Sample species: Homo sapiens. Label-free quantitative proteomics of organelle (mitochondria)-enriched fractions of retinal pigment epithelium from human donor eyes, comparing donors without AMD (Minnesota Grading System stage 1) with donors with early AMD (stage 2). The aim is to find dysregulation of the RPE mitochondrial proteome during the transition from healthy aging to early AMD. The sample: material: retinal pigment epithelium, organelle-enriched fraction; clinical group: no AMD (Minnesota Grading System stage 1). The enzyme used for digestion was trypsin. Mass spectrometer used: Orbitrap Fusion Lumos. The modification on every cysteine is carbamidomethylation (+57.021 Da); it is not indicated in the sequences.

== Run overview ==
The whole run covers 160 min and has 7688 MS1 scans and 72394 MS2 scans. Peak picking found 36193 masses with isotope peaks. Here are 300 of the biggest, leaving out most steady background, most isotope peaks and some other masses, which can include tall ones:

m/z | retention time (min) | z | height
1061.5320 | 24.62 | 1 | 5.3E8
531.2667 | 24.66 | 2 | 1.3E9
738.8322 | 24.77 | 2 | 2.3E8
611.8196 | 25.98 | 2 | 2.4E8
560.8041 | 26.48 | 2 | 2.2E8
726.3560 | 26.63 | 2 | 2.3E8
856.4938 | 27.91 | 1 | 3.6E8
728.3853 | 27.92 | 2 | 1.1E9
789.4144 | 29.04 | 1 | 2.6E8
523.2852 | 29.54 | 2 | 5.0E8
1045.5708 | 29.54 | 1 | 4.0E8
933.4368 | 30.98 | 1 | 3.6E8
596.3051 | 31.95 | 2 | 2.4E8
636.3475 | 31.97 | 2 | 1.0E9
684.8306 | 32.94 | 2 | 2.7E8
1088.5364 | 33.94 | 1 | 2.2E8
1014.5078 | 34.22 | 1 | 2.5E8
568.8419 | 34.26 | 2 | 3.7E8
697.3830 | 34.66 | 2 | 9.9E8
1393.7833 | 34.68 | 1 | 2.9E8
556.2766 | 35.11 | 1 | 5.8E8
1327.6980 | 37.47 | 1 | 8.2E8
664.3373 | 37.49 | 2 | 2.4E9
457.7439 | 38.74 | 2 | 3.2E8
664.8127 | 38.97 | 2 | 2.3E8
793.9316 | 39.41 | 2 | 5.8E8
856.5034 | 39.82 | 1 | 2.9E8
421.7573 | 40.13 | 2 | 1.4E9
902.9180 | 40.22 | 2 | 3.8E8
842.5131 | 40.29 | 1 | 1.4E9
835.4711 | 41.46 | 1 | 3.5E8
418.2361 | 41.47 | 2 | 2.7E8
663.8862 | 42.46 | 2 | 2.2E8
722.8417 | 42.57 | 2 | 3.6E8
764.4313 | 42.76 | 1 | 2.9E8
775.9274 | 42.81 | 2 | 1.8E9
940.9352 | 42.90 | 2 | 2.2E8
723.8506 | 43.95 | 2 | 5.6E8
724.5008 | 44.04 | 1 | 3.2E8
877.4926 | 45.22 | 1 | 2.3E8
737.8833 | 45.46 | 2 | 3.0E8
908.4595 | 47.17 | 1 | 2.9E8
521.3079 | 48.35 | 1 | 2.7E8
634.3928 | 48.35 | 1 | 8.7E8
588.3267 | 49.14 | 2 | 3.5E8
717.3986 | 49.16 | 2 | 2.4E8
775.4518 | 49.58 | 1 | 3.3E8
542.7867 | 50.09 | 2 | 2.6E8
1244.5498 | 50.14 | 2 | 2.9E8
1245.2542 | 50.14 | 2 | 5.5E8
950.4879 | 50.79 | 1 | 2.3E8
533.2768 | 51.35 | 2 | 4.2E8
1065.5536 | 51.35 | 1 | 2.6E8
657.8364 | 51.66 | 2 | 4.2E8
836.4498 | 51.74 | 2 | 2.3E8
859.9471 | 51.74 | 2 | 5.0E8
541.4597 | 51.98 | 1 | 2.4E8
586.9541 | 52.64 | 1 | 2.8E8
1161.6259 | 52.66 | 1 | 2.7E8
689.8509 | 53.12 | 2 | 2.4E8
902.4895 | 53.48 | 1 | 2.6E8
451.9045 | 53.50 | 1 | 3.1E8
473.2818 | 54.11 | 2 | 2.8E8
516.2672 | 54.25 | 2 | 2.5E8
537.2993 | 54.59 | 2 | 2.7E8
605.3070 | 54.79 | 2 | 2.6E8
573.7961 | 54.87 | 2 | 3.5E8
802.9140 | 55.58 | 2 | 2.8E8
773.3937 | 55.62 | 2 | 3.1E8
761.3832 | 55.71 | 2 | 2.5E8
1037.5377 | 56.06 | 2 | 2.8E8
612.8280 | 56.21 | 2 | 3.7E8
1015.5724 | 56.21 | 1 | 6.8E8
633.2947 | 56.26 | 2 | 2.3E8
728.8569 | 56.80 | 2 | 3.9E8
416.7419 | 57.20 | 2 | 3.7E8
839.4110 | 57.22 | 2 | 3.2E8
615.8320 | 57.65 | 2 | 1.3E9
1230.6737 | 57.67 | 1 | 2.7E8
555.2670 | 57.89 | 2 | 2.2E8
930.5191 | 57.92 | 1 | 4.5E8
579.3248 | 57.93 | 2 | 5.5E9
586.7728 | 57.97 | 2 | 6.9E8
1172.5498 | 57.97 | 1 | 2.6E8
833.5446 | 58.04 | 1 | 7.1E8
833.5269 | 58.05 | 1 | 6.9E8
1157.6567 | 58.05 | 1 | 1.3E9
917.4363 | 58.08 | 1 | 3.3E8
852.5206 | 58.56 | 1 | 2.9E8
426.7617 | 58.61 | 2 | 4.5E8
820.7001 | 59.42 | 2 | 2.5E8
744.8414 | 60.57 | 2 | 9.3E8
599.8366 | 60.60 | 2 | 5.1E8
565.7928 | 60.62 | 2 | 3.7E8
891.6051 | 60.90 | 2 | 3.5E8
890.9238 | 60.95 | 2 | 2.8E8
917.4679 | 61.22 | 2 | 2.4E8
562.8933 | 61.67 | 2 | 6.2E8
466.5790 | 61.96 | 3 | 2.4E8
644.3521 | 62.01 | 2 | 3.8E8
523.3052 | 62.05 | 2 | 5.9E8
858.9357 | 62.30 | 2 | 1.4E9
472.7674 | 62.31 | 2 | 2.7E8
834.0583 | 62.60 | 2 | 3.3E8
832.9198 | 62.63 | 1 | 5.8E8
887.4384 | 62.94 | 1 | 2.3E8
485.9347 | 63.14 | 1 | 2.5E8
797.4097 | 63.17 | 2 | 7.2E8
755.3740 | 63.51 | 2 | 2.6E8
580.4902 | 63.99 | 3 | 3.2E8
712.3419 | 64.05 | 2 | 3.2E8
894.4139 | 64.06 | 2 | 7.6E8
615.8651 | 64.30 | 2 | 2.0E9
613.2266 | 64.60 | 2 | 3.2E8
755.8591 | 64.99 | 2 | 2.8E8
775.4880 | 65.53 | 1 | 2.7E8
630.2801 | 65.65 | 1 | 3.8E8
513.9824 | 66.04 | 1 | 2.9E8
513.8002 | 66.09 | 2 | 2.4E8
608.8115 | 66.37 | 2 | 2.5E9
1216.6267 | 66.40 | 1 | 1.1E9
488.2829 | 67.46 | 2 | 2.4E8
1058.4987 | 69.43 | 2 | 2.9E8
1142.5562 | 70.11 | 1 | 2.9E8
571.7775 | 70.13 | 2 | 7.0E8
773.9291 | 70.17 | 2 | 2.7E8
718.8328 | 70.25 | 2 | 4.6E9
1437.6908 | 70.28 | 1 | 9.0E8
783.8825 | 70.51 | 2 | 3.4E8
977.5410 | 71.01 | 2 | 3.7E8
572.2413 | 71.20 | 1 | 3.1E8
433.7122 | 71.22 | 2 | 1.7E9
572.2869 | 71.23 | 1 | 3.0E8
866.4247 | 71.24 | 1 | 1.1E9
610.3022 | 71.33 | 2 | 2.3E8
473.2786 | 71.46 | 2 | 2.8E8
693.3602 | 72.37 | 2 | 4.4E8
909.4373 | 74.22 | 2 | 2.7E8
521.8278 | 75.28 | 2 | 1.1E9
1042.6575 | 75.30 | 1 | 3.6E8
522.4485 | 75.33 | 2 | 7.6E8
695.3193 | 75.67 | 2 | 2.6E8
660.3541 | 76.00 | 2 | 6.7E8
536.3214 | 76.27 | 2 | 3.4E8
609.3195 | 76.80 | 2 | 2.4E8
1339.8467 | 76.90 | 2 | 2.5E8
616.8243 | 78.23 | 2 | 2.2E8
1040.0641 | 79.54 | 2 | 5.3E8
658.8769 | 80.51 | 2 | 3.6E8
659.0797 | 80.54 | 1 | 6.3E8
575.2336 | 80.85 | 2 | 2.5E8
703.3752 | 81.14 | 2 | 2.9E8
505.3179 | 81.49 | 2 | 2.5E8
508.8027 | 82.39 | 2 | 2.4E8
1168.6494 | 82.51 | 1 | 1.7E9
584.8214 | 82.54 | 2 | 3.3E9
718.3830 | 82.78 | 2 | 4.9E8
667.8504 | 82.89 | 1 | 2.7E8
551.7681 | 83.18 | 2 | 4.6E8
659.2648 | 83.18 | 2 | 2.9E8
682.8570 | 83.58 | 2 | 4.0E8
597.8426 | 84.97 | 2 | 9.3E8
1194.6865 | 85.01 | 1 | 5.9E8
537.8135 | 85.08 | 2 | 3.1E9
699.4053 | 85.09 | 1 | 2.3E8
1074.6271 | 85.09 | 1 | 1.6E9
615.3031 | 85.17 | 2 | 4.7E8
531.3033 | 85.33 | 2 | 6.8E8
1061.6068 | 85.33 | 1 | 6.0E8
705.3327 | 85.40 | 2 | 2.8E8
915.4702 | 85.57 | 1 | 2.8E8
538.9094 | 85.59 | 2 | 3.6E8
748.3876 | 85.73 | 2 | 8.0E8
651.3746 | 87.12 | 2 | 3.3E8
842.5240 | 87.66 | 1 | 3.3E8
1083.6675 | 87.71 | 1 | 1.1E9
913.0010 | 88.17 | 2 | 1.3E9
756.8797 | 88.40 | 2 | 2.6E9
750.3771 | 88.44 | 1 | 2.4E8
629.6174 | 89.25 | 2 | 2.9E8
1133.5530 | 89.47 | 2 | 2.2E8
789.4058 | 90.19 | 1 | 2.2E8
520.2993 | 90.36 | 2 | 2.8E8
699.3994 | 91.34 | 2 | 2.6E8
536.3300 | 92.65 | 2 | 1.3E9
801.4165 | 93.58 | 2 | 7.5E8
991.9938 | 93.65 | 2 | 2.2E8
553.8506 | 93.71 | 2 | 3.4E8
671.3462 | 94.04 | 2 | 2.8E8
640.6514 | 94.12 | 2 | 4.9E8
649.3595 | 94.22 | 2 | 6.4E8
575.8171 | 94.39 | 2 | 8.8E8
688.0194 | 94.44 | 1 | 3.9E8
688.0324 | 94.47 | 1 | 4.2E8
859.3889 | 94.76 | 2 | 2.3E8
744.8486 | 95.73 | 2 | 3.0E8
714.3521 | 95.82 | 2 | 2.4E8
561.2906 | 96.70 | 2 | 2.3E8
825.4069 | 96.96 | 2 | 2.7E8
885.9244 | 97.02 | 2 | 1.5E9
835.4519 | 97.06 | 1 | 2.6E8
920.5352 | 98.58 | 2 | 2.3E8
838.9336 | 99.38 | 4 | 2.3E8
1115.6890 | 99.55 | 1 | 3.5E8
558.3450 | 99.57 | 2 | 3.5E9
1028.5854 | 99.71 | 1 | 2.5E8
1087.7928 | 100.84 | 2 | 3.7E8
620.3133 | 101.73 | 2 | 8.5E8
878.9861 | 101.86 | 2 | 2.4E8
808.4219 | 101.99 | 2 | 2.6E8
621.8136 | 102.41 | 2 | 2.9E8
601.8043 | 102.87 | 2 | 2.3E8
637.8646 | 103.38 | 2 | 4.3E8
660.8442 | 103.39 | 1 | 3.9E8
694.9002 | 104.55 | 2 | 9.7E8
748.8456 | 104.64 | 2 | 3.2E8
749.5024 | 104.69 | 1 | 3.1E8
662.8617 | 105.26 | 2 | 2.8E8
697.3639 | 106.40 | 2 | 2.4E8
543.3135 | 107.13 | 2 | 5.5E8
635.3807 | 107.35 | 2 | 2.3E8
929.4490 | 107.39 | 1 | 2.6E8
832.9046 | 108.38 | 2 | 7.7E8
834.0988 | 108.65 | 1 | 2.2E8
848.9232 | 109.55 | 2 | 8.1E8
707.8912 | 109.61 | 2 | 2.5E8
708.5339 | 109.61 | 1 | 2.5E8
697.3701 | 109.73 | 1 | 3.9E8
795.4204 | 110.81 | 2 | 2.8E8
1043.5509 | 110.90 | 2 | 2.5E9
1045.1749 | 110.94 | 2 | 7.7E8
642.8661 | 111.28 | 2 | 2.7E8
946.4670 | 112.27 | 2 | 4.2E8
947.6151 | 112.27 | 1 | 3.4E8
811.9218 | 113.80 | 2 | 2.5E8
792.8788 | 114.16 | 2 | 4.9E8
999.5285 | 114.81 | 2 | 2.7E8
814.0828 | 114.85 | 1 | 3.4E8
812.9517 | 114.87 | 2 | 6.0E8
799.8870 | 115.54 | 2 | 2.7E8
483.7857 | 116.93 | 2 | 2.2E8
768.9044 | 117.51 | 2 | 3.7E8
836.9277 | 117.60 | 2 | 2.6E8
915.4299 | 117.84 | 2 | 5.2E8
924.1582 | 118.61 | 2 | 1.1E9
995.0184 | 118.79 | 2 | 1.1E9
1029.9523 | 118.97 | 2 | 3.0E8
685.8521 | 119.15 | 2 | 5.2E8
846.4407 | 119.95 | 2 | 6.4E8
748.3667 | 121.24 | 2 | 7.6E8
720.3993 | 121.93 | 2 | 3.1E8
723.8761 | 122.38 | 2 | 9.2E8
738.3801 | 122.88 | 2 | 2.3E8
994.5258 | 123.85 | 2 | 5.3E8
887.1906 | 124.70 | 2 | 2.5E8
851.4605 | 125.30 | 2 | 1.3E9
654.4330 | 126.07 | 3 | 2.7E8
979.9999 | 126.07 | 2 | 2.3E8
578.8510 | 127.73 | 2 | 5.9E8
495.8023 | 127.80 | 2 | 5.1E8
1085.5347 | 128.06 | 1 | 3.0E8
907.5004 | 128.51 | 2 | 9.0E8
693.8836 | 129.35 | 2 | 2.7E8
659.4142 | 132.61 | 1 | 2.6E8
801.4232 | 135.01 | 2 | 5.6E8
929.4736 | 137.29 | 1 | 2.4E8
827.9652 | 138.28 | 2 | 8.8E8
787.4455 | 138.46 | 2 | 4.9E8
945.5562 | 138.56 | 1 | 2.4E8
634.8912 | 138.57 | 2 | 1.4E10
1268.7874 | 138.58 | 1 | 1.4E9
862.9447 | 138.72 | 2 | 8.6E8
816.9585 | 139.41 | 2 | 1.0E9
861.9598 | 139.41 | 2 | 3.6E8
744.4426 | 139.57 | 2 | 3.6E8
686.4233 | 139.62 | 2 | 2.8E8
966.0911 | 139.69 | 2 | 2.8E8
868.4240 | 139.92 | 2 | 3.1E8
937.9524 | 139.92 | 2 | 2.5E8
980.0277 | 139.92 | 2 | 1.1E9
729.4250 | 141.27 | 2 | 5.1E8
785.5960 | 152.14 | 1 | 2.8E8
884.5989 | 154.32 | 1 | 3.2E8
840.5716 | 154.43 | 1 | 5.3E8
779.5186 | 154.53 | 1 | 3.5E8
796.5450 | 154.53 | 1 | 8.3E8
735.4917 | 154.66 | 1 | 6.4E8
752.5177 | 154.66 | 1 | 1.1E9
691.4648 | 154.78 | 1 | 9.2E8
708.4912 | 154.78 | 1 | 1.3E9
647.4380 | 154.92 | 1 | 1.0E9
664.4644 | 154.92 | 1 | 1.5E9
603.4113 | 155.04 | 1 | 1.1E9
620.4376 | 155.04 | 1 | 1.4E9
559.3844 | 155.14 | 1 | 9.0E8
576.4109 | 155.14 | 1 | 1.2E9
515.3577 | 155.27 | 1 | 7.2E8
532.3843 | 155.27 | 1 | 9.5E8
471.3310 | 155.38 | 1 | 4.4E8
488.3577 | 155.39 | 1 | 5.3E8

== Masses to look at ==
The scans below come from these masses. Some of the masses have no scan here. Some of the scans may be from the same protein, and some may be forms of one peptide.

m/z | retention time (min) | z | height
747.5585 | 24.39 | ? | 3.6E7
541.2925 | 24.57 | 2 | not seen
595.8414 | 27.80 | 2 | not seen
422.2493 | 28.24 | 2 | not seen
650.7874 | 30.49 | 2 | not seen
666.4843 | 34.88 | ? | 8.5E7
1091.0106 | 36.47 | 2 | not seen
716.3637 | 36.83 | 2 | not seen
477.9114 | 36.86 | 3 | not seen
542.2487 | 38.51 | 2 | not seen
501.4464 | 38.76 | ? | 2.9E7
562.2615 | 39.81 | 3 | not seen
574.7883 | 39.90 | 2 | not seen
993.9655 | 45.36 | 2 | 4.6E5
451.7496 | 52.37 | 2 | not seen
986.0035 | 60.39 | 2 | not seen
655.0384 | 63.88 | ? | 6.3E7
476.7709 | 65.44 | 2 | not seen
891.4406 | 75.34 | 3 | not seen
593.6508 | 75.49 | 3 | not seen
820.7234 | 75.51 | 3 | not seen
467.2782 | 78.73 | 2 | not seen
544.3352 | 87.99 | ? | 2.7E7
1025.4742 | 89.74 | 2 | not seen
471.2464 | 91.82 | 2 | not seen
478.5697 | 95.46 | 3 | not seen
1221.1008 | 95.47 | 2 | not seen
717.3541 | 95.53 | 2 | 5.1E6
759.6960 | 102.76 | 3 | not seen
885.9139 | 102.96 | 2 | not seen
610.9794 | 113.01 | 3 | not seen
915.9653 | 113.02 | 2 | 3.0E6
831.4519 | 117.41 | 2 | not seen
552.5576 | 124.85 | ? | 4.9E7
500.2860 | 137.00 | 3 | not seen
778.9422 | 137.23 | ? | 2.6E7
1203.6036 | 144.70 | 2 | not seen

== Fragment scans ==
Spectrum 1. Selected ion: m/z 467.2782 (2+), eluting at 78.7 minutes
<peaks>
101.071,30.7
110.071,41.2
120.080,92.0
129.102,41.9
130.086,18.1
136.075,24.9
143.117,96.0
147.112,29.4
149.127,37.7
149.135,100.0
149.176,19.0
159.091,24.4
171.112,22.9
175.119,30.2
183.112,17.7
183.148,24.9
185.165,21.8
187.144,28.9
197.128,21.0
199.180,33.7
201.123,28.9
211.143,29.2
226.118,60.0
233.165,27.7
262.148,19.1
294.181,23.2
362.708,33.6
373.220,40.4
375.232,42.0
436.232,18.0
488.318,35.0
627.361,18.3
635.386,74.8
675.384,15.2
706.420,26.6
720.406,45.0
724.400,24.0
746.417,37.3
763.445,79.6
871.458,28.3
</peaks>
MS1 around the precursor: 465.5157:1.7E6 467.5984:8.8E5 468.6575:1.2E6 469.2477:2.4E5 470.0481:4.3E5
Interpreted peaks:
y1+ +R: 175.12
y2+ +S: 262.15
y3+ +I: 375.23
y4+ +L: 488.32
y5+ +F: 635.39
y6+ +Q: 763.45
b2+ +GI: 171.11
y6-NH3+: 746.42
y6-H2O++: 373.22
a2+: 143.12
imm Q: 101.07
imm F: 120.08
Candidates, best first: {"GIQFLISR": 0.99}

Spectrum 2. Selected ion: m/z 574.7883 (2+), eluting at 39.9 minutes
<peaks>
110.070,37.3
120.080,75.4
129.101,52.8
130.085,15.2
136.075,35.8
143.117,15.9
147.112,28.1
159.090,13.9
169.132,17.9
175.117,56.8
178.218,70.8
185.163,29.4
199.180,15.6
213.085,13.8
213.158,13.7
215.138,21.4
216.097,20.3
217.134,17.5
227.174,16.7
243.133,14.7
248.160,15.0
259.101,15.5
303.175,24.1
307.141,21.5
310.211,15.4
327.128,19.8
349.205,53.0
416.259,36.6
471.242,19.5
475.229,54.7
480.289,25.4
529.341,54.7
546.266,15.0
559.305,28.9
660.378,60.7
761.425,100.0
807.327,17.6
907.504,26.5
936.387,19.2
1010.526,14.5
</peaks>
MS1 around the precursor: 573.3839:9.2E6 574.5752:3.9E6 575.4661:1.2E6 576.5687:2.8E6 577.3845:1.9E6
Interpreted peaks:
y1+ +R: 175.12
y2+ +Q: 303.18
y3+ +L: 416.26
y4+ +L: 529.34
y5+ +M: 660.38
y6+ +T: 761.43
Candidates, best first: {"GDSQTMLLQR": 0.99}

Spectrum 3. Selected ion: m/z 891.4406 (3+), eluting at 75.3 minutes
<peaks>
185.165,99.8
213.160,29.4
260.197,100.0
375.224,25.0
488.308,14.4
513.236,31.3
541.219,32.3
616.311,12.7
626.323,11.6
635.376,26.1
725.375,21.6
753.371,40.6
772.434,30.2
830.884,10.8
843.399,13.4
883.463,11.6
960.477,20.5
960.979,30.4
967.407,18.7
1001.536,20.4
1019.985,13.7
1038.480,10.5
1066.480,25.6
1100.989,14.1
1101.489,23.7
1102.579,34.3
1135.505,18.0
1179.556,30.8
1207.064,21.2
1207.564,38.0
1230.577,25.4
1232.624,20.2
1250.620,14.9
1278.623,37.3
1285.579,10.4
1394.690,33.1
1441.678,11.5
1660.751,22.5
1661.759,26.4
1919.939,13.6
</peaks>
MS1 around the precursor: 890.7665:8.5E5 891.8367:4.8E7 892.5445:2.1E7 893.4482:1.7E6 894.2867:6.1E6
Interpreted peaks:
y2+ +IK: 260.20
y3+ +D: 375.22
y4+ +I: 488.31
y5+ +F: 635.38
y6+ +H: 772.43
y8+ +TQ: 1001.54
y9+ +T: 1102.58
y11+ +YE: 1394.69
y18+: 1919.94
y18++: 960.48
y23++: 1230.58
b2+ +LV: 213.16
b6+: 616.31
b7+ +H: 753.37
b13+: 1179.56
b14+ +V: 1278.62
b15+ +Y: 1441.68
b23++: 1207.06
y7-NH3+: 883.46
a2+: 185.17
a7+: 725.38
y18++ M+1: 960.98
b23++ M+1: 1207.56
Candidates, best first: {"LVSGMQHPGSAGGVYETTQHFIDIK": 0.99}

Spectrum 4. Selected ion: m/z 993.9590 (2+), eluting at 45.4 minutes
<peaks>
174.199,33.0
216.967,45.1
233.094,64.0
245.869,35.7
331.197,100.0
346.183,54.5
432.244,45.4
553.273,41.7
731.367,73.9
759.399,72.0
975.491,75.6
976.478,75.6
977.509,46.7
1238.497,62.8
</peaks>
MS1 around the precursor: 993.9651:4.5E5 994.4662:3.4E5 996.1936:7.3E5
Interpreted peaks:
y3+ +PSK: 331.20
y4+ +T: 432.24
y7+ +PAM: 731.37
b2+ +TM: 233.09
b3+ +I: 346.18
Candidates, best first: {"TMIVHDDVESEPAMTPSK": 0.90}

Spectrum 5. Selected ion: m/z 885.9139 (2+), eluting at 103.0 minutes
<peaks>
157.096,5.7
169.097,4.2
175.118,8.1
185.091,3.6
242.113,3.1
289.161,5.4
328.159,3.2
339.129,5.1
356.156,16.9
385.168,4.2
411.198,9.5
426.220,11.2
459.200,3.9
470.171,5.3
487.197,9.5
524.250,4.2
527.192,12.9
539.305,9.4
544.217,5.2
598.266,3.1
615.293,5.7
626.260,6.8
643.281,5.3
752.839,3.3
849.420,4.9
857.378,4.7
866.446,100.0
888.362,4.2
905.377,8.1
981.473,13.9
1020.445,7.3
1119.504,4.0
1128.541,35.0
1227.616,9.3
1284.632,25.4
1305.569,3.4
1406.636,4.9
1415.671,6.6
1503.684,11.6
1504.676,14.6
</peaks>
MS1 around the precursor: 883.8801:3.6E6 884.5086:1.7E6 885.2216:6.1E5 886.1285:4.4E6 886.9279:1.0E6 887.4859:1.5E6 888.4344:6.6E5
Interpreted peaks:
y1+ +R: 175.12
y2+ +N: 289.16
y3+ +H: 426.22
y4+ +I: 539.31
y7+ +PTE: 866.45
y8+ +D: 981.47
y9+ +F: 1128.54
y10+ +V: 1227.62
y11+ +G: 1284.63
y12+ +M: 1415.67
b2+ +PS: 185.09
b3+ +G: 242.11
b4+ +N: 356.16
b5+ +M: 487.20
b6+ +G: 544.22
b7+ +V: 643.28
b9+ +FD: 905.38
y7-NH3+: 849.42
b4-NH3+: 339.13
b5-NH3+: 470.17
b6-NH3+: 527.19
b7-NH3+: 626.26
b9-NH3+: 888.36
a2+: 157.10
a4+: 328.16
a5+: 459.20
a7+: 615.29
Candidates, best first: {"PSGNMGVFDPTEIHNR": 0.99}

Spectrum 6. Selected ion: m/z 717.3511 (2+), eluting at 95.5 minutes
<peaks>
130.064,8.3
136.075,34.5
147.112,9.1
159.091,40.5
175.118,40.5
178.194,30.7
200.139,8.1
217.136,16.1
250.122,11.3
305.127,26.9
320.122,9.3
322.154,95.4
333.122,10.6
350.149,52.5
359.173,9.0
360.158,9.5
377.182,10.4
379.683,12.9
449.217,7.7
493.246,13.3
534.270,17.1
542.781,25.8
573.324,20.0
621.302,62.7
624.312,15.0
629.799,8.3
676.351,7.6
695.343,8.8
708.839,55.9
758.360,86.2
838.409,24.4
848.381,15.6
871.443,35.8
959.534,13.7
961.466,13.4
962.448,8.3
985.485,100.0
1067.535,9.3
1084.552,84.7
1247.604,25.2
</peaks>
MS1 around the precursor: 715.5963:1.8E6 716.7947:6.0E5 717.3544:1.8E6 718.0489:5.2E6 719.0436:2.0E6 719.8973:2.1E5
Interpreted peaks:
y1+ +R: 175.12
y4+ +LMD: 534.27
y5+ +S: 621.30
y6+ +H: 758.36
y6++: 379.68
y7+ +L: 871.44
y8+ +N: 985.49
y8++: 493.25
y9+ +V: 1084.55
y9++: 542.78
y10++ +Y: 624.31
b2+ +WY: 350.15
b3+ +V: 449.22
y9-NH3+: 1067.54
a2+: 322.15
prec-NH3++: 708.84
internal-LMD: 360.16
internal-YVN: 377.18
imm Y: 136.08
imm W: 159.09
Candidates, best first: {"WYVNLHSLMDR": 0.99}

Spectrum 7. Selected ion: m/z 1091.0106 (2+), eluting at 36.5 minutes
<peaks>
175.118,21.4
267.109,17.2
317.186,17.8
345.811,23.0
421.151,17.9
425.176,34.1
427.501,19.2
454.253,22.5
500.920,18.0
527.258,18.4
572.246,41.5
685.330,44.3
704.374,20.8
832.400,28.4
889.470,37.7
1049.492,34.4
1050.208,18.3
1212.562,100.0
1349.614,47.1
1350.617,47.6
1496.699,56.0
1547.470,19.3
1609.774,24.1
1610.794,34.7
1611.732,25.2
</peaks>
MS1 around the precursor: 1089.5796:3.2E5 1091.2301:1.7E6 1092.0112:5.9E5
Interpreted peaks:
y1+ +R: 175.12
y4+ +HAA: 454.25
y8+: 889.47
y9+ +C: 1049.49
y10+ +Y: 1212.56
y11+ +H: 1349.61
y12+ +F: 1496.70
y13+ +L: 1609.77
b4+: 425.18
b5+ +F: 572.25
b6+ +L: 685.33
b7+ +F: 832.40
internal-HE: 267.11
internal-HEFL: 527.26
y11+ M+1: 1350.62
Candidates, best first: {"SAHEFLFHYCGQHLHAAR": 0.99}

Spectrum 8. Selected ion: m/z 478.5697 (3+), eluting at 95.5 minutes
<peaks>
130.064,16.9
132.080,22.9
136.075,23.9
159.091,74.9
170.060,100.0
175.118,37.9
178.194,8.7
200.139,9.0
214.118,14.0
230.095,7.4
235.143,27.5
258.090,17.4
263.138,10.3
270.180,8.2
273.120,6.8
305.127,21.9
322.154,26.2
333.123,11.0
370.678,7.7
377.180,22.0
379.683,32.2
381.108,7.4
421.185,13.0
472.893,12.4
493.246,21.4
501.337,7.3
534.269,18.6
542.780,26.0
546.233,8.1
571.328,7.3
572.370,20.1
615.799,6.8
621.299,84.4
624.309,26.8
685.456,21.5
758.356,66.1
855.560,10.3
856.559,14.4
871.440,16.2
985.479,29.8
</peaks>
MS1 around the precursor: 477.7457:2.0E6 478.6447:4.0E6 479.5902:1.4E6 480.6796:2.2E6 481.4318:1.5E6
The same neutral mass as scan 6, in a different charge state and at about the same time. Shared peaks include that scan's y5+, y6+, y6++, y7+, y8+, y8++, y9++ and y10++.
Interpreted peaks:
y1+ +R: 175.12
y3+ +MD: 421.19
y4+ +L: 534.27
y5+ +S: 621.30
y6+ +H: 758.36
y6++: 379.68
y7+ +L: 871.44
y8+ +N: 985.48
y8++: 493.25
y9++ +V: 542.78
y10++ +Y: 624.31
y2-NH3+: 273.12
y6-H2O++: 370.68
y10-NH3++: 615.80
b4-NH3+: 546.23
a2+: 322.15
prec-NH3+++: 472.89
internal-VN: 214.12
internal-YV-CO: 235.14
internal-YV: 263.14
internal-YVN: 377.18
imm Y: 136.08
imm W: 159.09
Candidates, best first: {"WYVNLHSLMDR": 0.99}
Apparently also in the isolation window: VGILAIQLK/2 at m/z 477.82, with b3+ 270.18, y4+ 501.34, y5+ 572.37, y6+ 685.46, y8+ 855.56

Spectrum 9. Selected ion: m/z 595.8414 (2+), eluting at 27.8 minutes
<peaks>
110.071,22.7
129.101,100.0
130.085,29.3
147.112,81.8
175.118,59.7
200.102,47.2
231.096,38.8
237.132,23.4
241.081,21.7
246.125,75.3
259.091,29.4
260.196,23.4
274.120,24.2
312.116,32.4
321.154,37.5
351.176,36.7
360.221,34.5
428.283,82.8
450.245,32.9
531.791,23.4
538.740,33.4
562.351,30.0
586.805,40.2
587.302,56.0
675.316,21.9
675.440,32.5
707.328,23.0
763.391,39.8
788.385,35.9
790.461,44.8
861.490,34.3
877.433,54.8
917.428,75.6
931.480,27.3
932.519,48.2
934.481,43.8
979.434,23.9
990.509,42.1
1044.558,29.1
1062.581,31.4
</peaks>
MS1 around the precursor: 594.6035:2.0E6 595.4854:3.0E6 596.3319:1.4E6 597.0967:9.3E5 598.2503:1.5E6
Interpreted peaks:
y1+ +K: 147.11
y2+ +L: 260.20
y4+ +PA: 428.28
y8+: 934.48
y9+ +K: 1062.58
y9++: 531.79
b6+: 763.39
b8+ +PA: 931.48
b9+ +L: 1044.56
y1-H2O+: 129.10
y1-NH3+: 130.09
Candidates, best first: {"KKEDYVPALK": 0.99}

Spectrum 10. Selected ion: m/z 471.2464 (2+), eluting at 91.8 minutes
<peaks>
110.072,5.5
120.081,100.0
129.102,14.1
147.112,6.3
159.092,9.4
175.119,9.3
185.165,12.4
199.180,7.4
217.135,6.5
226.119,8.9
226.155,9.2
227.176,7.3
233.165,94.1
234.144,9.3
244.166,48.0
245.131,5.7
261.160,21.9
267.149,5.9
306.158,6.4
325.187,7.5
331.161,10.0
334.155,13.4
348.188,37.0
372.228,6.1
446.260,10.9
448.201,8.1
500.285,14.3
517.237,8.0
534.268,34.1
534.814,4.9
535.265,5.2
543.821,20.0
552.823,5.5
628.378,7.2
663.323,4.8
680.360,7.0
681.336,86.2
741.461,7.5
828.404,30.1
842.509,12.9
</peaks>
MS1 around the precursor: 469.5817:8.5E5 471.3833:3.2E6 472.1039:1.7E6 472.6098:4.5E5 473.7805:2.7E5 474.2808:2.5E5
Interpreted peaks:
y1+ +K: 147.11
y2+ +S: 234.14
y3+ +N: 348.19
y4+ +W: 534.27
y5+ +F: 681.34
y6+ +F: 828.40
b2+ +LF: 261.16
y1-H2O+: 129.10
y3-NH3+: 331.16
y4-NH3+: 517.24
y5-H2O+: 663.32
a2+: 233.17
internal-FW-CO: 306.16
internal-FW: 334.16
internal-FWN: 448.20
imm F: 120.08
imm W: 159.09
Candidates, best first: {"LFFWNSK": 0.99}
Apparently also in the isolation window: VLDPFTIKPLDR/3 at m/z 471.94, with y1+ 175.12, y4+ 500.29, y5+ 628.38, y6+ 741.46, y7+ 842.51

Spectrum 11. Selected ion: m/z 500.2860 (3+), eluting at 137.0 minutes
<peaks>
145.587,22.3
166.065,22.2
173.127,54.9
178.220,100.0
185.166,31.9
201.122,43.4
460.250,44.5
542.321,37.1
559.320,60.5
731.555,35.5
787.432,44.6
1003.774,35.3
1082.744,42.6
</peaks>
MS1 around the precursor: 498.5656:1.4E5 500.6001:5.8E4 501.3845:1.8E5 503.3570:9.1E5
Interpreted peaks:
y4+: 460.25
y5+ +V: 559.32
y7+ +DL: 787.43
b2+ +SL: 201.12
b5+ +EVL: 542.32
a2+: 173.13
Candidates, best first: {"SLEVLVADLVNAQK": 0.90}

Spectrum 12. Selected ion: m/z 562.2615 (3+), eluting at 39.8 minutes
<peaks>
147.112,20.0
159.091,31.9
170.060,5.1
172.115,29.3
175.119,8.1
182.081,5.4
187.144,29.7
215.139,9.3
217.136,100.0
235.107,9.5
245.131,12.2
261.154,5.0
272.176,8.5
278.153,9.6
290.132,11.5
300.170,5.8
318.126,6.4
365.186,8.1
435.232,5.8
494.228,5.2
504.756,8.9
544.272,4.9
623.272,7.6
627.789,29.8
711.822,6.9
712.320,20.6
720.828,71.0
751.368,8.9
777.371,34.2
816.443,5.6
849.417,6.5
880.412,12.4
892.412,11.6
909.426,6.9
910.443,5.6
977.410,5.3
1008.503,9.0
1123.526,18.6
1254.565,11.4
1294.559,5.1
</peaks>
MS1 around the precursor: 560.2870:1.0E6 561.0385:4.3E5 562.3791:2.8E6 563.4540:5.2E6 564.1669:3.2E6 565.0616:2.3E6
Interpreted peaks:
y1+ +K: 147.11
y2+ +M: 278.15
y3+ +S: 365.19
y4+ +E: 494.23
y5+ +E: 623.27
y6+ +K: 751.37
y7+ +E: 880.41
y8+ +K: 1008.50
y8++: 504.76
y9+ +D: 1123.53
y10+ +M: 1254.57
y10++: 627.79
y11++ +W: 720.83
y12++ +L: 777.37
b2+ +ML: 245.13
y11-H2O++: 711.82
y11-NH3++: 712.32
a2+: 217.14
internal-LW-CO: 272.18
internal-WM-CO: 290.13
internal-LW: 300.17
internal-WM: 318.13
imm W: 159.09
Candidates, best first: {"MLWMDKEKEESMK": 0.99}

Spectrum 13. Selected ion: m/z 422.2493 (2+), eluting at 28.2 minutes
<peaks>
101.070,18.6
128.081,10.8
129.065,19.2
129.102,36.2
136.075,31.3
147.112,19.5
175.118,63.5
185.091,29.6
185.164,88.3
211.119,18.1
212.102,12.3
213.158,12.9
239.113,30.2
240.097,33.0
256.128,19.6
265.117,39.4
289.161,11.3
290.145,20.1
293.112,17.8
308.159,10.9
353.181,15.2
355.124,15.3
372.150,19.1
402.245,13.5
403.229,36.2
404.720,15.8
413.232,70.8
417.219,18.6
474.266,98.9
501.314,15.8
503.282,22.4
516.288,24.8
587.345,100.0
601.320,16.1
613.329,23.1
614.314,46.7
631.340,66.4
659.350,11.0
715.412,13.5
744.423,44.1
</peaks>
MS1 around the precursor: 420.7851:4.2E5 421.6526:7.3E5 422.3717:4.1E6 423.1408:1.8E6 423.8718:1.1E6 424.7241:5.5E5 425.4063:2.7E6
Interpreted peaks:
y1+ +K: 147.11
y4+ +DQL: 503.28
y5+ +Q: 631.34
y6+ +L: 744.42
b2+ +VL: 213.16
y1-H2O+: 129.10
y5-H2O+: 613.33
y5-NH3+: 614.31
a2+: 185.16
internal-QDQ: 372.15
imm Q: 101.07
Candidates, best first: {"VLQDQLK": 0.80}

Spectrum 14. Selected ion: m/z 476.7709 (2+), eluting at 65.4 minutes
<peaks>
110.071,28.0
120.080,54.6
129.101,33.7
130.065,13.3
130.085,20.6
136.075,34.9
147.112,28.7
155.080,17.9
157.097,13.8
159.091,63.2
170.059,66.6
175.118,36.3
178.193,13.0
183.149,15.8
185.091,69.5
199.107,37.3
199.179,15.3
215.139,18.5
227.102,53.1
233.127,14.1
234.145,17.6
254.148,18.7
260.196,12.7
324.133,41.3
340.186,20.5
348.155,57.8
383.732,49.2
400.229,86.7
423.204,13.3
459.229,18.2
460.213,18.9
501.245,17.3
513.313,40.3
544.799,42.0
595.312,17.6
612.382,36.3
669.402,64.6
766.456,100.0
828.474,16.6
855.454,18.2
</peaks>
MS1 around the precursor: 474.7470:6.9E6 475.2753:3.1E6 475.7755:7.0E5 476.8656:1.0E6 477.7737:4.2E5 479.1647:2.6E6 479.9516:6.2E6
Interpreted peaks:
y1+ +R: 175.12
y4+ +PAG: 400.23
y5+ +L: 513.31
y6+ +V: 612.38
y7+ +G: 669.40
y8+ +P: 766.46
y8++: 383.73
internal-PGV: 254.15
imm W: 159.09
Candidates, best first: {"WPGVLPAGR": 0.99}

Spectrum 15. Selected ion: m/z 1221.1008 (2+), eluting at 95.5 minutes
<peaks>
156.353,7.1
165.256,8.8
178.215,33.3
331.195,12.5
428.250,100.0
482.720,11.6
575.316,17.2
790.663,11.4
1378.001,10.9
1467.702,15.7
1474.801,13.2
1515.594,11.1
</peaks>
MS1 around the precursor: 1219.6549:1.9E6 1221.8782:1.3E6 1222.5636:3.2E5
Interpreted peaks:
y3+ +PSK: 331.20
y4+ +P: 428.25
y5+ +F: 575.32
y13+: 1467.70
Candidates, best first: {"FVEKEDLLSHFYETGAFPPSK": 0.60}

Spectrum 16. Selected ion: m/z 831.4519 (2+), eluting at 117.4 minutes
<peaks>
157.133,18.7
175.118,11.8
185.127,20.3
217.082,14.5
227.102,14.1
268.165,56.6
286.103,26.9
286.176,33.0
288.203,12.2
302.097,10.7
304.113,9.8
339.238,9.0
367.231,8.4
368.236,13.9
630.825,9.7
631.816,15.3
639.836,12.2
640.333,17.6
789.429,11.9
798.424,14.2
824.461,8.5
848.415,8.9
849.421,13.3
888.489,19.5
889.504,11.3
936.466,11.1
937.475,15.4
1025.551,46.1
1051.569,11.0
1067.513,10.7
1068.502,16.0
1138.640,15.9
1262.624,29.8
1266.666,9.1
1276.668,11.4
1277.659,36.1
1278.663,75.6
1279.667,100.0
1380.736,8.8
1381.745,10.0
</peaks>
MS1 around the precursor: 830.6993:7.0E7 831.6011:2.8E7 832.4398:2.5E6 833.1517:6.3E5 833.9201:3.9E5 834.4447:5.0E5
Interpreted peaks: none made
Candidates, best first: not identified

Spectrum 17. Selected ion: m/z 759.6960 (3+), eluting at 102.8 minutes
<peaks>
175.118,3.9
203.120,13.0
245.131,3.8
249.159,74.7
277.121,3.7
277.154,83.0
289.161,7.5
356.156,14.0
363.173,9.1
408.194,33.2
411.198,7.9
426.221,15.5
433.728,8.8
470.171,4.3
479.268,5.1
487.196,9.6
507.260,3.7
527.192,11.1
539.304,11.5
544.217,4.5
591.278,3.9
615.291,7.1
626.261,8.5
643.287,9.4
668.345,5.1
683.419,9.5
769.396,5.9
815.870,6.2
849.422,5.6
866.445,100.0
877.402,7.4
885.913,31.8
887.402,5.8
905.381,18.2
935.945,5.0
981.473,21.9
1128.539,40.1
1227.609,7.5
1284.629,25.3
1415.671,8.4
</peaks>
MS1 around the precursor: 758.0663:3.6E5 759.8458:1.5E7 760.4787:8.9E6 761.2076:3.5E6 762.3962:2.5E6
Against scan 5, the neutral mass is about 506.25 Da heavier. The peaks in common include scan 5's y3+, y4+, y7+, y8+, y9+, y10+, y11+ and y12+.
Interpreted peaks:
y1+ +R: 175.12
y2+ +N: 289.16
y3+ +H: 426.22
y4+ +I: 539.30
y5+ +E: 668.35
y6+ +T: 769.40
y7+ +P: 866.45
y7++: 433.73
y8+ +D: 981.47
y9+ +F: 1128.54
y10+ +V: 1227.61
y11+ +G: 1284.63
y12+ +M: 1415.67
y16++: 885.91
b2+ +YI: 277.15
b3+ +M: 408.19
b4+ +V: 507.26
y7-NH3+: 849.42
y16-NH3++: 877.40
a2+: 249.16
a4+: 479.27
internal-IM: 245.13
internal-PSGN: 356.16
internal-PSGNM: 487.20
internal-PSGNMG: 544.22
Candidates, best first: {"YIMVPSGNMGVFDPTEIHNR": 0.99}

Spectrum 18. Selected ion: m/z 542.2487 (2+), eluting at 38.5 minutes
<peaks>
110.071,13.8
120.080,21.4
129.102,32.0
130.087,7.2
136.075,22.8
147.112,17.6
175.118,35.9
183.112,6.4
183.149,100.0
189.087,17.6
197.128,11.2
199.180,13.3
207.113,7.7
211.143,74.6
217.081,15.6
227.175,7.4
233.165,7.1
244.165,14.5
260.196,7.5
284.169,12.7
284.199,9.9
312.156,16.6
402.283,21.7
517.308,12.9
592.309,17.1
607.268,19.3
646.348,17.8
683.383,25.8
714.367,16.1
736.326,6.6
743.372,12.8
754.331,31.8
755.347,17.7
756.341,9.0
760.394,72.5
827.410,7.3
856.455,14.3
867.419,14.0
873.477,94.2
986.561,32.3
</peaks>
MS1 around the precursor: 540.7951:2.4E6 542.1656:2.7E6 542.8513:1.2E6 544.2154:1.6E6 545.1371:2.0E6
Interpreted peaks:
y1+ +K: 147.11
y2+ +H: 284.17
y4+ +CY: 607.27
y5+ +F: 754.33
y6+ +L: 867.42
b2+ +DT: 217.08
y1-H2O+: 129.10
y1-NH3+: 130.09
b3-H2O+: 312.16
a2+: 189.09
imm H: 110.07
imm F: 120.08
imm Y: 136.08
Candidates, best first: {"DTLFCYHK": 0.99}

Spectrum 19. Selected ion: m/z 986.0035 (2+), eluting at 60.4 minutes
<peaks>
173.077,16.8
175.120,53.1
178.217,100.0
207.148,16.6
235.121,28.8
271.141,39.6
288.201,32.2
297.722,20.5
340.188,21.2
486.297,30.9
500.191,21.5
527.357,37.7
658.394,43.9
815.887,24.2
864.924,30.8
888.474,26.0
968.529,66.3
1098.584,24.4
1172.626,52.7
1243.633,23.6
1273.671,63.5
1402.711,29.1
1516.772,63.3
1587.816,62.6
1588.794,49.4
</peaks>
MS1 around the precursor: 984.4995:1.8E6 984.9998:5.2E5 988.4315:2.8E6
Interpreted peaks:
y1+ +R: 175.12
y8+: 888.47
y11+ +GNL: 1172.63
y12+ +T: 1273.67
y13+ +E: 1402.71
y14+ +N: 1516.77
y15+ +A: 1587.82
b3+ +AAQ: 271.14
y10-NH3+: 1098.58
Candidates, best first: {"AAQIANETGNLAASYHLAR": 0.90}

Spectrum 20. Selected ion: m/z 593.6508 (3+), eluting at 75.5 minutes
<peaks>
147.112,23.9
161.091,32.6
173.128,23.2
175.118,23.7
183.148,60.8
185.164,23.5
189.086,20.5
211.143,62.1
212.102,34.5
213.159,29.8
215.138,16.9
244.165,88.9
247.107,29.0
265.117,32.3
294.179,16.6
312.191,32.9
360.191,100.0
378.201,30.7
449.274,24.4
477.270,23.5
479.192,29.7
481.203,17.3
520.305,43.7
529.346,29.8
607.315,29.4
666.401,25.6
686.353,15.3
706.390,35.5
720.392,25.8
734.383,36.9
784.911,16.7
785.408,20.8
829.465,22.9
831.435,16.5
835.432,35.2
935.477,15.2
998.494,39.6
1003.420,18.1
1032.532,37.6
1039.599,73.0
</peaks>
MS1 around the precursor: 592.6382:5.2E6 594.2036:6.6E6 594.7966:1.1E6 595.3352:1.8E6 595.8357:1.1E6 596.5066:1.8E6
Interpreted peaks:
y1+ +R: 175.12
y5+: 529.35
y6+ +H: 666.40
y7+ +Y: 829.47
y9+ +PL: 1039.60
y9++: 520.31
y13++: 734.38
y14++ +T: 784.91
b2+ +PL: 211.14
b3+ +T: 312.19
b3-H2O+: 294.18
a2+: 183.15
y14++ M+1: 785.41
Candidates, best first: {"PLTPDSEPLYHAVIAR": 0.90}

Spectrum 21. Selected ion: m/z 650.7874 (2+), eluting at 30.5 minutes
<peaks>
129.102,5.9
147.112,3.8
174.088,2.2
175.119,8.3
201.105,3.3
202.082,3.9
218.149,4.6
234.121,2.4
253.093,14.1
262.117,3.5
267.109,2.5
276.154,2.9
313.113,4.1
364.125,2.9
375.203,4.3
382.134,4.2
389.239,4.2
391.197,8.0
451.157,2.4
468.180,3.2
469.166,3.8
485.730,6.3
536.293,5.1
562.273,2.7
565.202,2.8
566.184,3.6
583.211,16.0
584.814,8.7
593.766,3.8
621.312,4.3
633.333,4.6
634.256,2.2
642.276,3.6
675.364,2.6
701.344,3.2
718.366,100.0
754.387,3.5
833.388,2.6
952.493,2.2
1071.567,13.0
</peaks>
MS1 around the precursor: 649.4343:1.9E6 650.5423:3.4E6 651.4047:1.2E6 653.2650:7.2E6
Interpreted peaks:
y1+ +R: 175.12
y4+ +PYW: 621.31
y5+ +P: 718.37
y6+ +D: 833.39
y7++ +H: 485.73
y9++ +SE: 593.77
b2+ +NS: 202.08
b4+ +EH: 468.18
b5+ +D: 583.21
y5-NH3+: 701.34
b3-H2O+: 313.11
b4-NH3+: 451.16
b5-H2O+: 565.20
b5-NH3+: 566.18
a2+: 174.09
prec-NH3++: 642.28
internal-HD: 253.09
internal-EH: 267.11
internal-EHD-H2O: 364.13
internal-EHD: 382.13
internal-SEHD: 469.17
Candidates, best first: {"NSEHDPPYWR": 0.99}

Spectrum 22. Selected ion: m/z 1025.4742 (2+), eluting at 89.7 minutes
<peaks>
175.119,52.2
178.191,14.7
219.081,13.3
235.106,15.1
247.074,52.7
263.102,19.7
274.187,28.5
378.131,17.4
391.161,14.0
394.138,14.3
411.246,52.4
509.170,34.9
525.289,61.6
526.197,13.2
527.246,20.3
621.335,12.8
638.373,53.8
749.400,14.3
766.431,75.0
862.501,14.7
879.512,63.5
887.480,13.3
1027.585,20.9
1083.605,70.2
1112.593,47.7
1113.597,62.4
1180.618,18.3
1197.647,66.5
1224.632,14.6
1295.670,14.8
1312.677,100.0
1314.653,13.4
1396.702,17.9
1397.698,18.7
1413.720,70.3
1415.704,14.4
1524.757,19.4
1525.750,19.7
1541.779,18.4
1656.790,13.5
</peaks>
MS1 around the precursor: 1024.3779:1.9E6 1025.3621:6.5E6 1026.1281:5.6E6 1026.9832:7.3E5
Interpreted peaks:
y1+ +R: 175.12
y2+ +V: 274.19
y3+ +H: 411.25
y4+ +N: 525.29
y5+ +L: 638.37
y6+ +Q: 766.43
y7+ +L: 879.51
y9+ +GF: 1083.61
y10+ +N: 1197.65
y11+ +D: 1312.68
y12+ +T: 1413.72
y13+ +Q: 1541.78
b2+ +MD: 247.07
b3+ +F: 394.14
b4+ +D: 509.17
y6-NH3+: 749.40
y10-NH3+: 1180.62
y12-NH3+: 1396.70
y13-NH3+: 1524.76
a2+: 219.08
internal-DF-CO: 235.11
internal-DF: 263.10
internal-DFD: 378.13
internal-FDQ: 391.16
y12-NH3+ M+1: 1397.70
y13-NH3+ M+1: 1525.75
Candidates, best first: {"MDFDQTDNGFLQLNHVR": 0.99}

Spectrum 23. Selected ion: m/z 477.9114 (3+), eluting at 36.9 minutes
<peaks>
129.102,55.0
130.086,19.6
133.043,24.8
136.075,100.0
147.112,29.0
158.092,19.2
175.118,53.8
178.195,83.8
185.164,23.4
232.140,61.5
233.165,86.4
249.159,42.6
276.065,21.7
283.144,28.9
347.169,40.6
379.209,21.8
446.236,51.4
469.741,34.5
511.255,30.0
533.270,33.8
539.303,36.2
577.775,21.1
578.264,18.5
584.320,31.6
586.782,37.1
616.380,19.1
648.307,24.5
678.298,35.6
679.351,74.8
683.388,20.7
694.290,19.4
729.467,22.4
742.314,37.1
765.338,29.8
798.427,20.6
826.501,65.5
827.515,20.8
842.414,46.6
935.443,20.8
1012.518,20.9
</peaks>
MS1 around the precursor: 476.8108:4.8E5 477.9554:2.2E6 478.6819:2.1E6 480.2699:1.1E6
Interpreted peaks:
y1+ +R: 175.12
y2+ +G: 232.14
y3+ +D: 347.17
y4+ +V: 446.24
y5+ +S: 533.27
b5+: 584.32
b6+ +V: 683.39
b7+ +D: 798.43
y1-NH3+: 158.09
Candidates, best first: {"KPWTAVDTSVDGR": 0.99}

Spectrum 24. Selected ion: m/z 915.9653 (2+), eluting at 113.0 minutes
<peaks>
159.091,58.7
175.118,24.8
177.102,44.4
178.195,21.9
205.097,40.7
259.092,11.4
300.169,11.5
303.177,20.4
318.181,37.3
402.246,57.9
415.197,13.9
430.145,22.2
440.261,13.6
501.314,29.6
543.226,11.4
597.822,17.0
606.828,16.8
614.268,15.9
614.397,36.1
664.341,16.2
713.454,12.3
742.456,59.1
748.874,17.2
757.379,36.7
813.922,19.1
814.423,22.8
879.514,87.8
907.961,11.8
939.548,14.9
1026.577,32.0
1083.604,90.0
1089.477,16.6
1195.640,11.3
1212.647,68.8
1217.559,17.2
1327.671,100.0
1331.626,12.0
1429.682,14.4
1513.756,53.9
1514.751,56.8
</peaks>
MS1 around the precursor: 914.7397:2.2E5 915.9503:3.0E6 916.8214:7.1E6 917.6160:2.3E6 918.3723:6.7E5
Interpreted peaks:
y1+ +R: 175.12
y2+ +Q: 303.18
y3+ +V: 402.25
y4+ +V: 501.31
y5+ +L: 614.40
y6+ +Q: 742.46
y7+ +H: 879.51
y7++: 440.26
y8+ +F: 1026.58
y9+ +G: 1083.60
y10+ +E: 1212.65
y10++: 606.83
y11+ +D: 1327.67
y11++: 664.34
y12+ +W: 1513.76
y12++: 757.38
y13++ +L: 813.92
b2+ +GF: 205.10
b3+ +L: 318.18
b9+: 1089.48
b12+ +QLV: 1429.68
y10-H2O++: 597.82
y12-NH3++: 748.87
b3-H2O+: 300.17
a2+: 177.10
internal-LWD: 415.20
imm W: 159.09
y13++ M+1: 814.42
y12+ M+1: 1514.75
Candidates, best first: {"GFLWDEGFHQLVVQR": 0.99}

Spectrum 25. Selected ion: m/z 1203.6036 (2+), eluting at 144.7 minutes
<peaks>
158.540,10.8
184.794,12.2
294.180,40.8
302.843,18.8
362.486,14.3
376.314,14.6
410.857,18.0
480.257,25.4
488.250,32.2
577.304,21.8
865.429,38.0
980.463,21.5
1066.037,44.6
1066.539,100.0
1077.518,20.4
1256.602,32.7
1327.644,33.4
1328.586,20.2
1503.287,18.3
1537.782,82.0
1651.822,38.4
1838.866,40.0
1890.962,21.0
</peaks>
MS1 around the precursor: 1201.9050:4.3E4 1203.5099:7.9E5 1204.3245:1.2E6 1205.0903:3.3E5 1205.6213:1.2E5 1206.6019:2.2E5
Interpreted peaks:
y6+: 865.43
y7+ +D: 980.46
y9+ +YL: 1256.60
y10+ +A: 1327.64
y12+ +PI: 1537.78
y13+ +N: 1651.82
y17++: 1066.04
internal-PPV: 294.18
internal-PPVW: 480.26
y17++ M+1: 1066.54
Candidates, best first: {"GAFPPVWNPIAYLDYNNLWR": 0.90}

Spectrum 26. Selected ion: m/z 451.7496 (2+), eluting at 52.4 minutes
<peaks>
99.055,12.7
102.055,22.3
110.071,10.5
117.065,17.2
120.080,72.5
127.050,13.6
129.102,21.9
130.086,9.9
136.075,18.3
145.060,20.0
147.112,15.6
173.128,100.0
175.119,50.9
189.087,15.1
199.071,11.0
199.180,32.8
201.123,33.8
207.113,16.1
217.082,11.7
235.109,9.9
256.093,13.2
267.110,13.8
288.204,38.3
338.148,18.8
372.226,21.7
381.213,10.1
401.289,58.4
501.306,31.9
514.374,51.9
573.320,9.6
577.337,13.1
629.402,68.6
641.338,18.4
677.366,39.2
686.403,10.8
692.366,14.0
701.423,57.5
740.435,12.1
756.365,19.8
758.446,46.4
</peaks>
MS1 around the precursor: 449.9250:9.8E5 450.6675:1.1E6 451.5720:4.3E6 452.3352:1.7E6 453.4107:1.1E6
Interpreted peaks:
y1+ +R: 175.12
y2+ +L: 288.20
y3+ +L: 401.29
y4+ +L: 514.37
y5+ +D: 629.40
y6+ +E: 758.45
b2+ +GS: 145.06
y6-H2O+: 740.44
b2-H2O+: 127.05
b3-H2O+: 256.09
a2+: 117.07
imm E: 102.06
Candidates, best first: {"GSEDLLLR": 0.99}

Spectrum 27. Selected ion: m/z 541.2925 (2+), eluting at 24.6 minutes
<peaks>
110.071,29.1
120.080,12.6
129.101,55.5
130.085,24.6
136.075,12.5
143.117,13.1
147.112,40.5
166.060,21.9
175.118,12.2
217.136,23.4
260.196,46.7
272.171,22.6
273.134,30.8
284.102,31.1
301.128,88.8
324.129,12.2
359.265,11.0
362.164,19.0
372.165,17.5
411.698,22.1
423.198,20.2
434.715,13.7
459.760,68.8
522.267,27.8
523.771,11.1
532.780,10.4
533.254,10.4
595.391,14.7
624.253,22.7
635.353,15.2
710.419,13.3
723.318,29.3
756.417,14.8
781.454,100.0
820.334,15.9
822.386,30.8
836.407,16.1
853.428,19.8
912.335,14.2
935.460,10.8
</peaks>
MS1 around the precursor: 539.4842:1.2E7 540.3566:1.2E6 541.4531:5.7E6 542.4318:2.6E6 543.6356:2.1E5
Interpreted peaks:
y1+ +K: 147.11
y2+ +L: 260.20
y3+ +V: 359.27
y5+ +HV: 595.39
y6+ +D: 710.42
y7+ +A: 781.45
y8++ +H: 459.76
b2+ +YH: 301.13
b3+ +A: 372.17
b5+ +DH: 624.25
b6+ +V: 723.32
b6++: 362.16
b7+ +V: 822.39
b7++: 411.70
y1-H2O+: 129.10
y1-NH3+: 130.09
a2+: 273.13
prec-NH3++: 532.78
internal-HAD: 324.13
internal-ADHV: 423.20
imm H: 110.07
imm Y: 136.08
Candidates, best first: {"YHADHVVLK": 0.99}

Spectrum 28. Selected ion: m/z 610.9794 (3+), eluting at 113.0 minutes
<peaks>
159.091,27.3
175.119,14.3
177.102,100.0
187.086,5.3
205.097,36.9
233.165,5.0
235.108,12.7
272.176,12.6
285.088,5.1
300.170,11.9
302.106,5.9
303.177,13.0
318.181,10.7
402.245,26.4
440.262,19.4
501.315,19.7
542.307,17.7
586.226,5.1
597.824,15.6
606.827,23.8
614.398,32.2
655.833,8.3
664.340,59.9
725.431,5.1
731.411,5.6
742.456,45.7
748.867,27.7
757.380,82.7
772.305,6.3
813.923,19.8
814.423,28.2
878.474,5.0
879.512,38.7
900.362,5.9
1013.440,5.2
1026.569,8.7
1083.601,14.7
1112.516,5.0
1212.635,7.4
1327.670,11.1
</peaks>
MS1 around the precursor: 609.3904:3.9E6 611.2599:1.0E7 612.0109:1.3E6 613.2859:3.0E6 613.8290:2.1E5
Same neutral mass as scan 24, at another charge and at about the same time. The peaks in common include that scan's y7+, y7++, y9+, y10++, y11+, y11++, y12++ and y13++.
Interpreted peaks:
y1+ +R: 175.12
y2+ +Q: 303.18
y3+ +V: 402.25
y4+ +V: 501.32
y5+ +L: 614.40
y6+ +Q: 742.46
y7+ +H: 879.51
y7++: 440.26
y9+ +GF: 1083.60
y9++: 542.31
y10++ +E: 606.83
y11+ +D: 1327.67
y11++: 664.34
y12++ +W: 757.38
y13++ +L: 813.92
b2+ +GF: 205.10
b3+ +L: 318.18
y6-NH3+: 725.43
y10-H2O++: 597.82
y11-NH3++: 655.83
y12-NH3++: 748.87
b2-H2O+: 187.09
b3-H2O+: 300.17
a2+: 177.10
imm W: 159.09
y13++ M+1: 814.42
Candidates, best first: {"GFLWDEGFHQLVVQR": 0.99}

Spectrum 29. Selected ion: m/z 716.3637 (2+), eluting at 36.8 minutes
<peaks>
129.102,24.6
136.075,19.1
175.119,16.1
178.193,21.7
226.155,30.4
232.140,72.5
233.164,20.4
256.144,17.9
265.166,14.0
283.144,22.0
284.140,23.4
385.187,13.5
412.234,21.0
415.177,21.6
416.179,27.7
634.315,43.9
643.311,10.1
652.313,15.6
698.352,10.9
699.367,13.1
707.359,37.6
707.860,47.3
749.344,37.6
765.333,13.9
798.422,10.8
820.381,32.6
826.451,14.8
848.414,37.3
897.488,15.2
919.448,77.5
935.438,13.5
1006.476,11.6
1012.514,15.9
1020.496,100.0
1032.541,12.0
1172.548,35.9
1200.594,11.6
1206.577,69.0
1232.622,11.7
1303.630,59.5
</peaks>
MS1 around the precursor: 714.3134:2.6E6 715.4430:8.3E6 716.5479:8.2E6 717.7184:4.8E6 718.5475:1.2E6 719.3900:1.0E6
Same neutral mass as scan 23, in a different charge state and at about the same time. Shared peaks include that scan's b7+, y1+ and y2+.
Interpreted peaks:
y1+ +R: 175.12
y2+ +G: 232.14
y6+: 634.32
y7+ +D: 749.34
y8+ +V: 848.41
y9+ +A: 919.45
y10+ +T: 1020.50
y11+ +W: 1206.58
y12+ +P: 1303.63
y12++: 652.31
b2+ +KP: 226.16
b3+ +W: 412.23
b7+: 798.42
b11+: 1200.59
y12-H2O++: 643.31
prec-H2O++: 707.36
prec-NH3++: 707.86
internal-PW-CO: 256.14
internal-PW: 284.14
internal-PWT: 385.19
Candidates, best first: {"KPWTAVDTSVDGR": 0.99}

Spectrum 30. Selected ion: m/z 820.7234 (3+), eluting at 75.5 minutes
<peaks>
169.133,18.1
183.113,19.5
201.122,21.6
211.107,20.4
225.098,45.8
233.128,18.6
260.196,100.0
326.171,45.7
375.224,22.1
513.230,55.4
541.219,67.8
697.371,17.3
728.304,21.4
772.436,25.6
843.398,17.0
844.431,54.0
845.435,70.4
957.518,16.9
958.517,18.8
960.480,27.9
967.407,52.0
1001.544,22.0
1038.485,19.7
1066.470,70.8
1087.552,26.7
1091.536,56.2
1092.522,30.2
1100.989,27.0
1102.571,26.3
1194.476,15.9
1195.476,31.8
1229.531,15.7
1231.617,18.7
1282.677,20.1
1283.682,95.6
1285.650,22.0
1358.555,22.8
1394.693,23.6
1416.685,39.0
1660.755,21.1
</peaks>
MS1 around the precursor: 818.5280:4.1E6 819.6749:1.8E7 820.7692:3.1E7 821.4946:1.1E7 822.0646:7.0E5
Against scan 3, the neutral mass is about 212.15 Da lighter. Shared peaks include scan 3's y2+, y3+, y6+, y8+, y9+, y11+ and y18++. Moved by the same mass, divided by the ion's charge: scan 3's b7+ to 541.22 (b5+ here), b13+ to 967.41 (b11+ here), b14+ to 1066.47 (b12+ here), b15+ to 1229.53 (b13+ here), b23++ to 1100.99 (b21++ here).
Interpreted peaks:
y2+ +IK: 260.20
y3+ +D: 375.22
y6+ +HFI: 772.44
y8+ +TQ: 1001.54
y9+ +T: 1102.57
y10+ +E: 1231.62
y11+ +Y: 1394.69
y18++: 960.48
b5+: 541.22
b11+: 967.41
b12+ +V: 1066.47
b13+ +Y: 1229.53
b21++: 1100.99
Candidates, best first: {"SGMQHPGSAGGVYETTQHFIDIK": 0.90}

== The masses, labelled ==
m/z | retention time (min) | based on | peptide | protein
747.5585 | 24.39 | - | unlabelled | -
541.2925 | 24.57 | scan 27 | YHADHVVLK | CTNNAL1
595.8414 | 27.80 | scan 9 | KKEDYVPALK | SKIC3
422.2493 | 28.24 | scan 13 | VLQDQLK (uncertain) | GOLM1, if the peptide is right
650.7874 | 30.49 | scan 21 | NSEHDPPYWR | MOGS
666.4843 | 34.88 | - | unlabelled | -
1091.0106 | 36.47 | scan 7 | SAHEFLFHYCGQHLHAAR | ARSD
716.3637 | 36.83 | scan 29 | KPWTAVDTSVDGR | IGF2R
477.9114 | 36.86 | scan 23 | KPWTAVDTSVDGR | IGF2R
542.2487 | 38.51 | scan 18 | DTLFCYHK | NAT10
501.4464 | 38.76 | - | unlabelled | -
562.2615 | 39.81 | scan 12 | MLWMDKEKEESMK | DHRS4 (or a close relative)
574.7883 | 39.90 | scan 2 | GDSQTMLLQR | LMTK2
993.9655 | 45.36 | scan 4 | TMIVHDDVESEPAMTPSK | MAP4K4
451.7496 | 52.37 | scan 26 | GSEDLLLR | ST3GAL4
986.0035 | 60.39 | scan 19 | AAQIANETGNLAASYHLAR | IFT140
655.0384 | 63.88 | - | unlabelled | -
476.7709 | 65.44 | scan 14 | WPGVLPAGR | ARSD (or a close relative)
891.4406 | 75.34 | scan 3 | LVSGMQHPGSAGGVYETTQHFIDIK | LMAN1
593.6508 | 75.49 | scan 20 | PLTPDSEPLYHAVIAR | ARSD
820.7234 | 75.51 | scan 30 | SGMQHPGSAGGVYETTQHFIDIK | LMAN1
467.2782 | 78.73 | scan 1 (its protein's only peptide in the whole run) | GIQFLISR | IQSEC3 (rests on one peptide)
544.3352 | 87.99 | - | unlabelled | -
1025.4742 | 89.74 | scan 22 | MDFDQTDNGFLQLNHVR | ACOX2
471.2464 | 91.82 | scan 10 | LFFWNSK | ACO1
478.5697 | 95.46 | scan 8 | WYVNLHSLMDR | ENDOD1
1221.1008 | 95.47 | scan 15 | FVEKEDLLSHFYETGAFPPSK (uncertain) | LPGAT1, if the peptide is right
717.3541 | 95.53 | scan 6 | WYVNLHSLMDR | ENDOD1
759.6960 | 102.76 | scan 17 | YIMVPSGNMGVFDPTEIHNR | CNIH4
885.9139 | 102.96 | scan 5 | PSGNMGVFDPTEIHNR | CNIH4
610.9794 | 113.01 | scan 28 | GFLWDEGFHQLVVQR | MOGS
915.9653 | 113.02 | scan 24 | GFLWDEGFHQLVVQR | MOGS
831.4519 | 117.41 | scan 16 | unlabelled | -
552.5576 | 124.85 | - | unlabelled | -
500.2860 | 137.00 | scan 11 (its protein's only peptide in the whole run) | SLEVLVADLVNAQK | XIAP (rests on one peptide)
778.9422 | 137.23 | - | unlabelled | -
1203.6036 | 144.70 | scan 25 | GAFPPVWNPIAYLDYNNLWR | MAOA

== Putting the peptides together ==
- Scans 3 and 30: 2 peptides of Protein ERGIC-53 (LMAN1, P49257). These scans cover residues 416-440 of its 510 residues.
- Scans 5 and 17: 2 peptides of Protein cornichon homolog 4 (CNIH4, Q9P003). These scans cover residues 85-104 of its 139 residues.
- Scans 7, 14 and 20: 3 peptides of Arylsulfatase D (ARSD, P51689). These scans cover residues 398-406, 451-468 and 528-543 of its 593 residues. 1 of the peptides could also come from a close relative.
- Scans 21, 24 and 28: 2 peptides of Mannosyl-oligosaccharide glucosidase (MOGS, Q13724). These scans cover residues 447-461 and 742-751 of its 837 residues.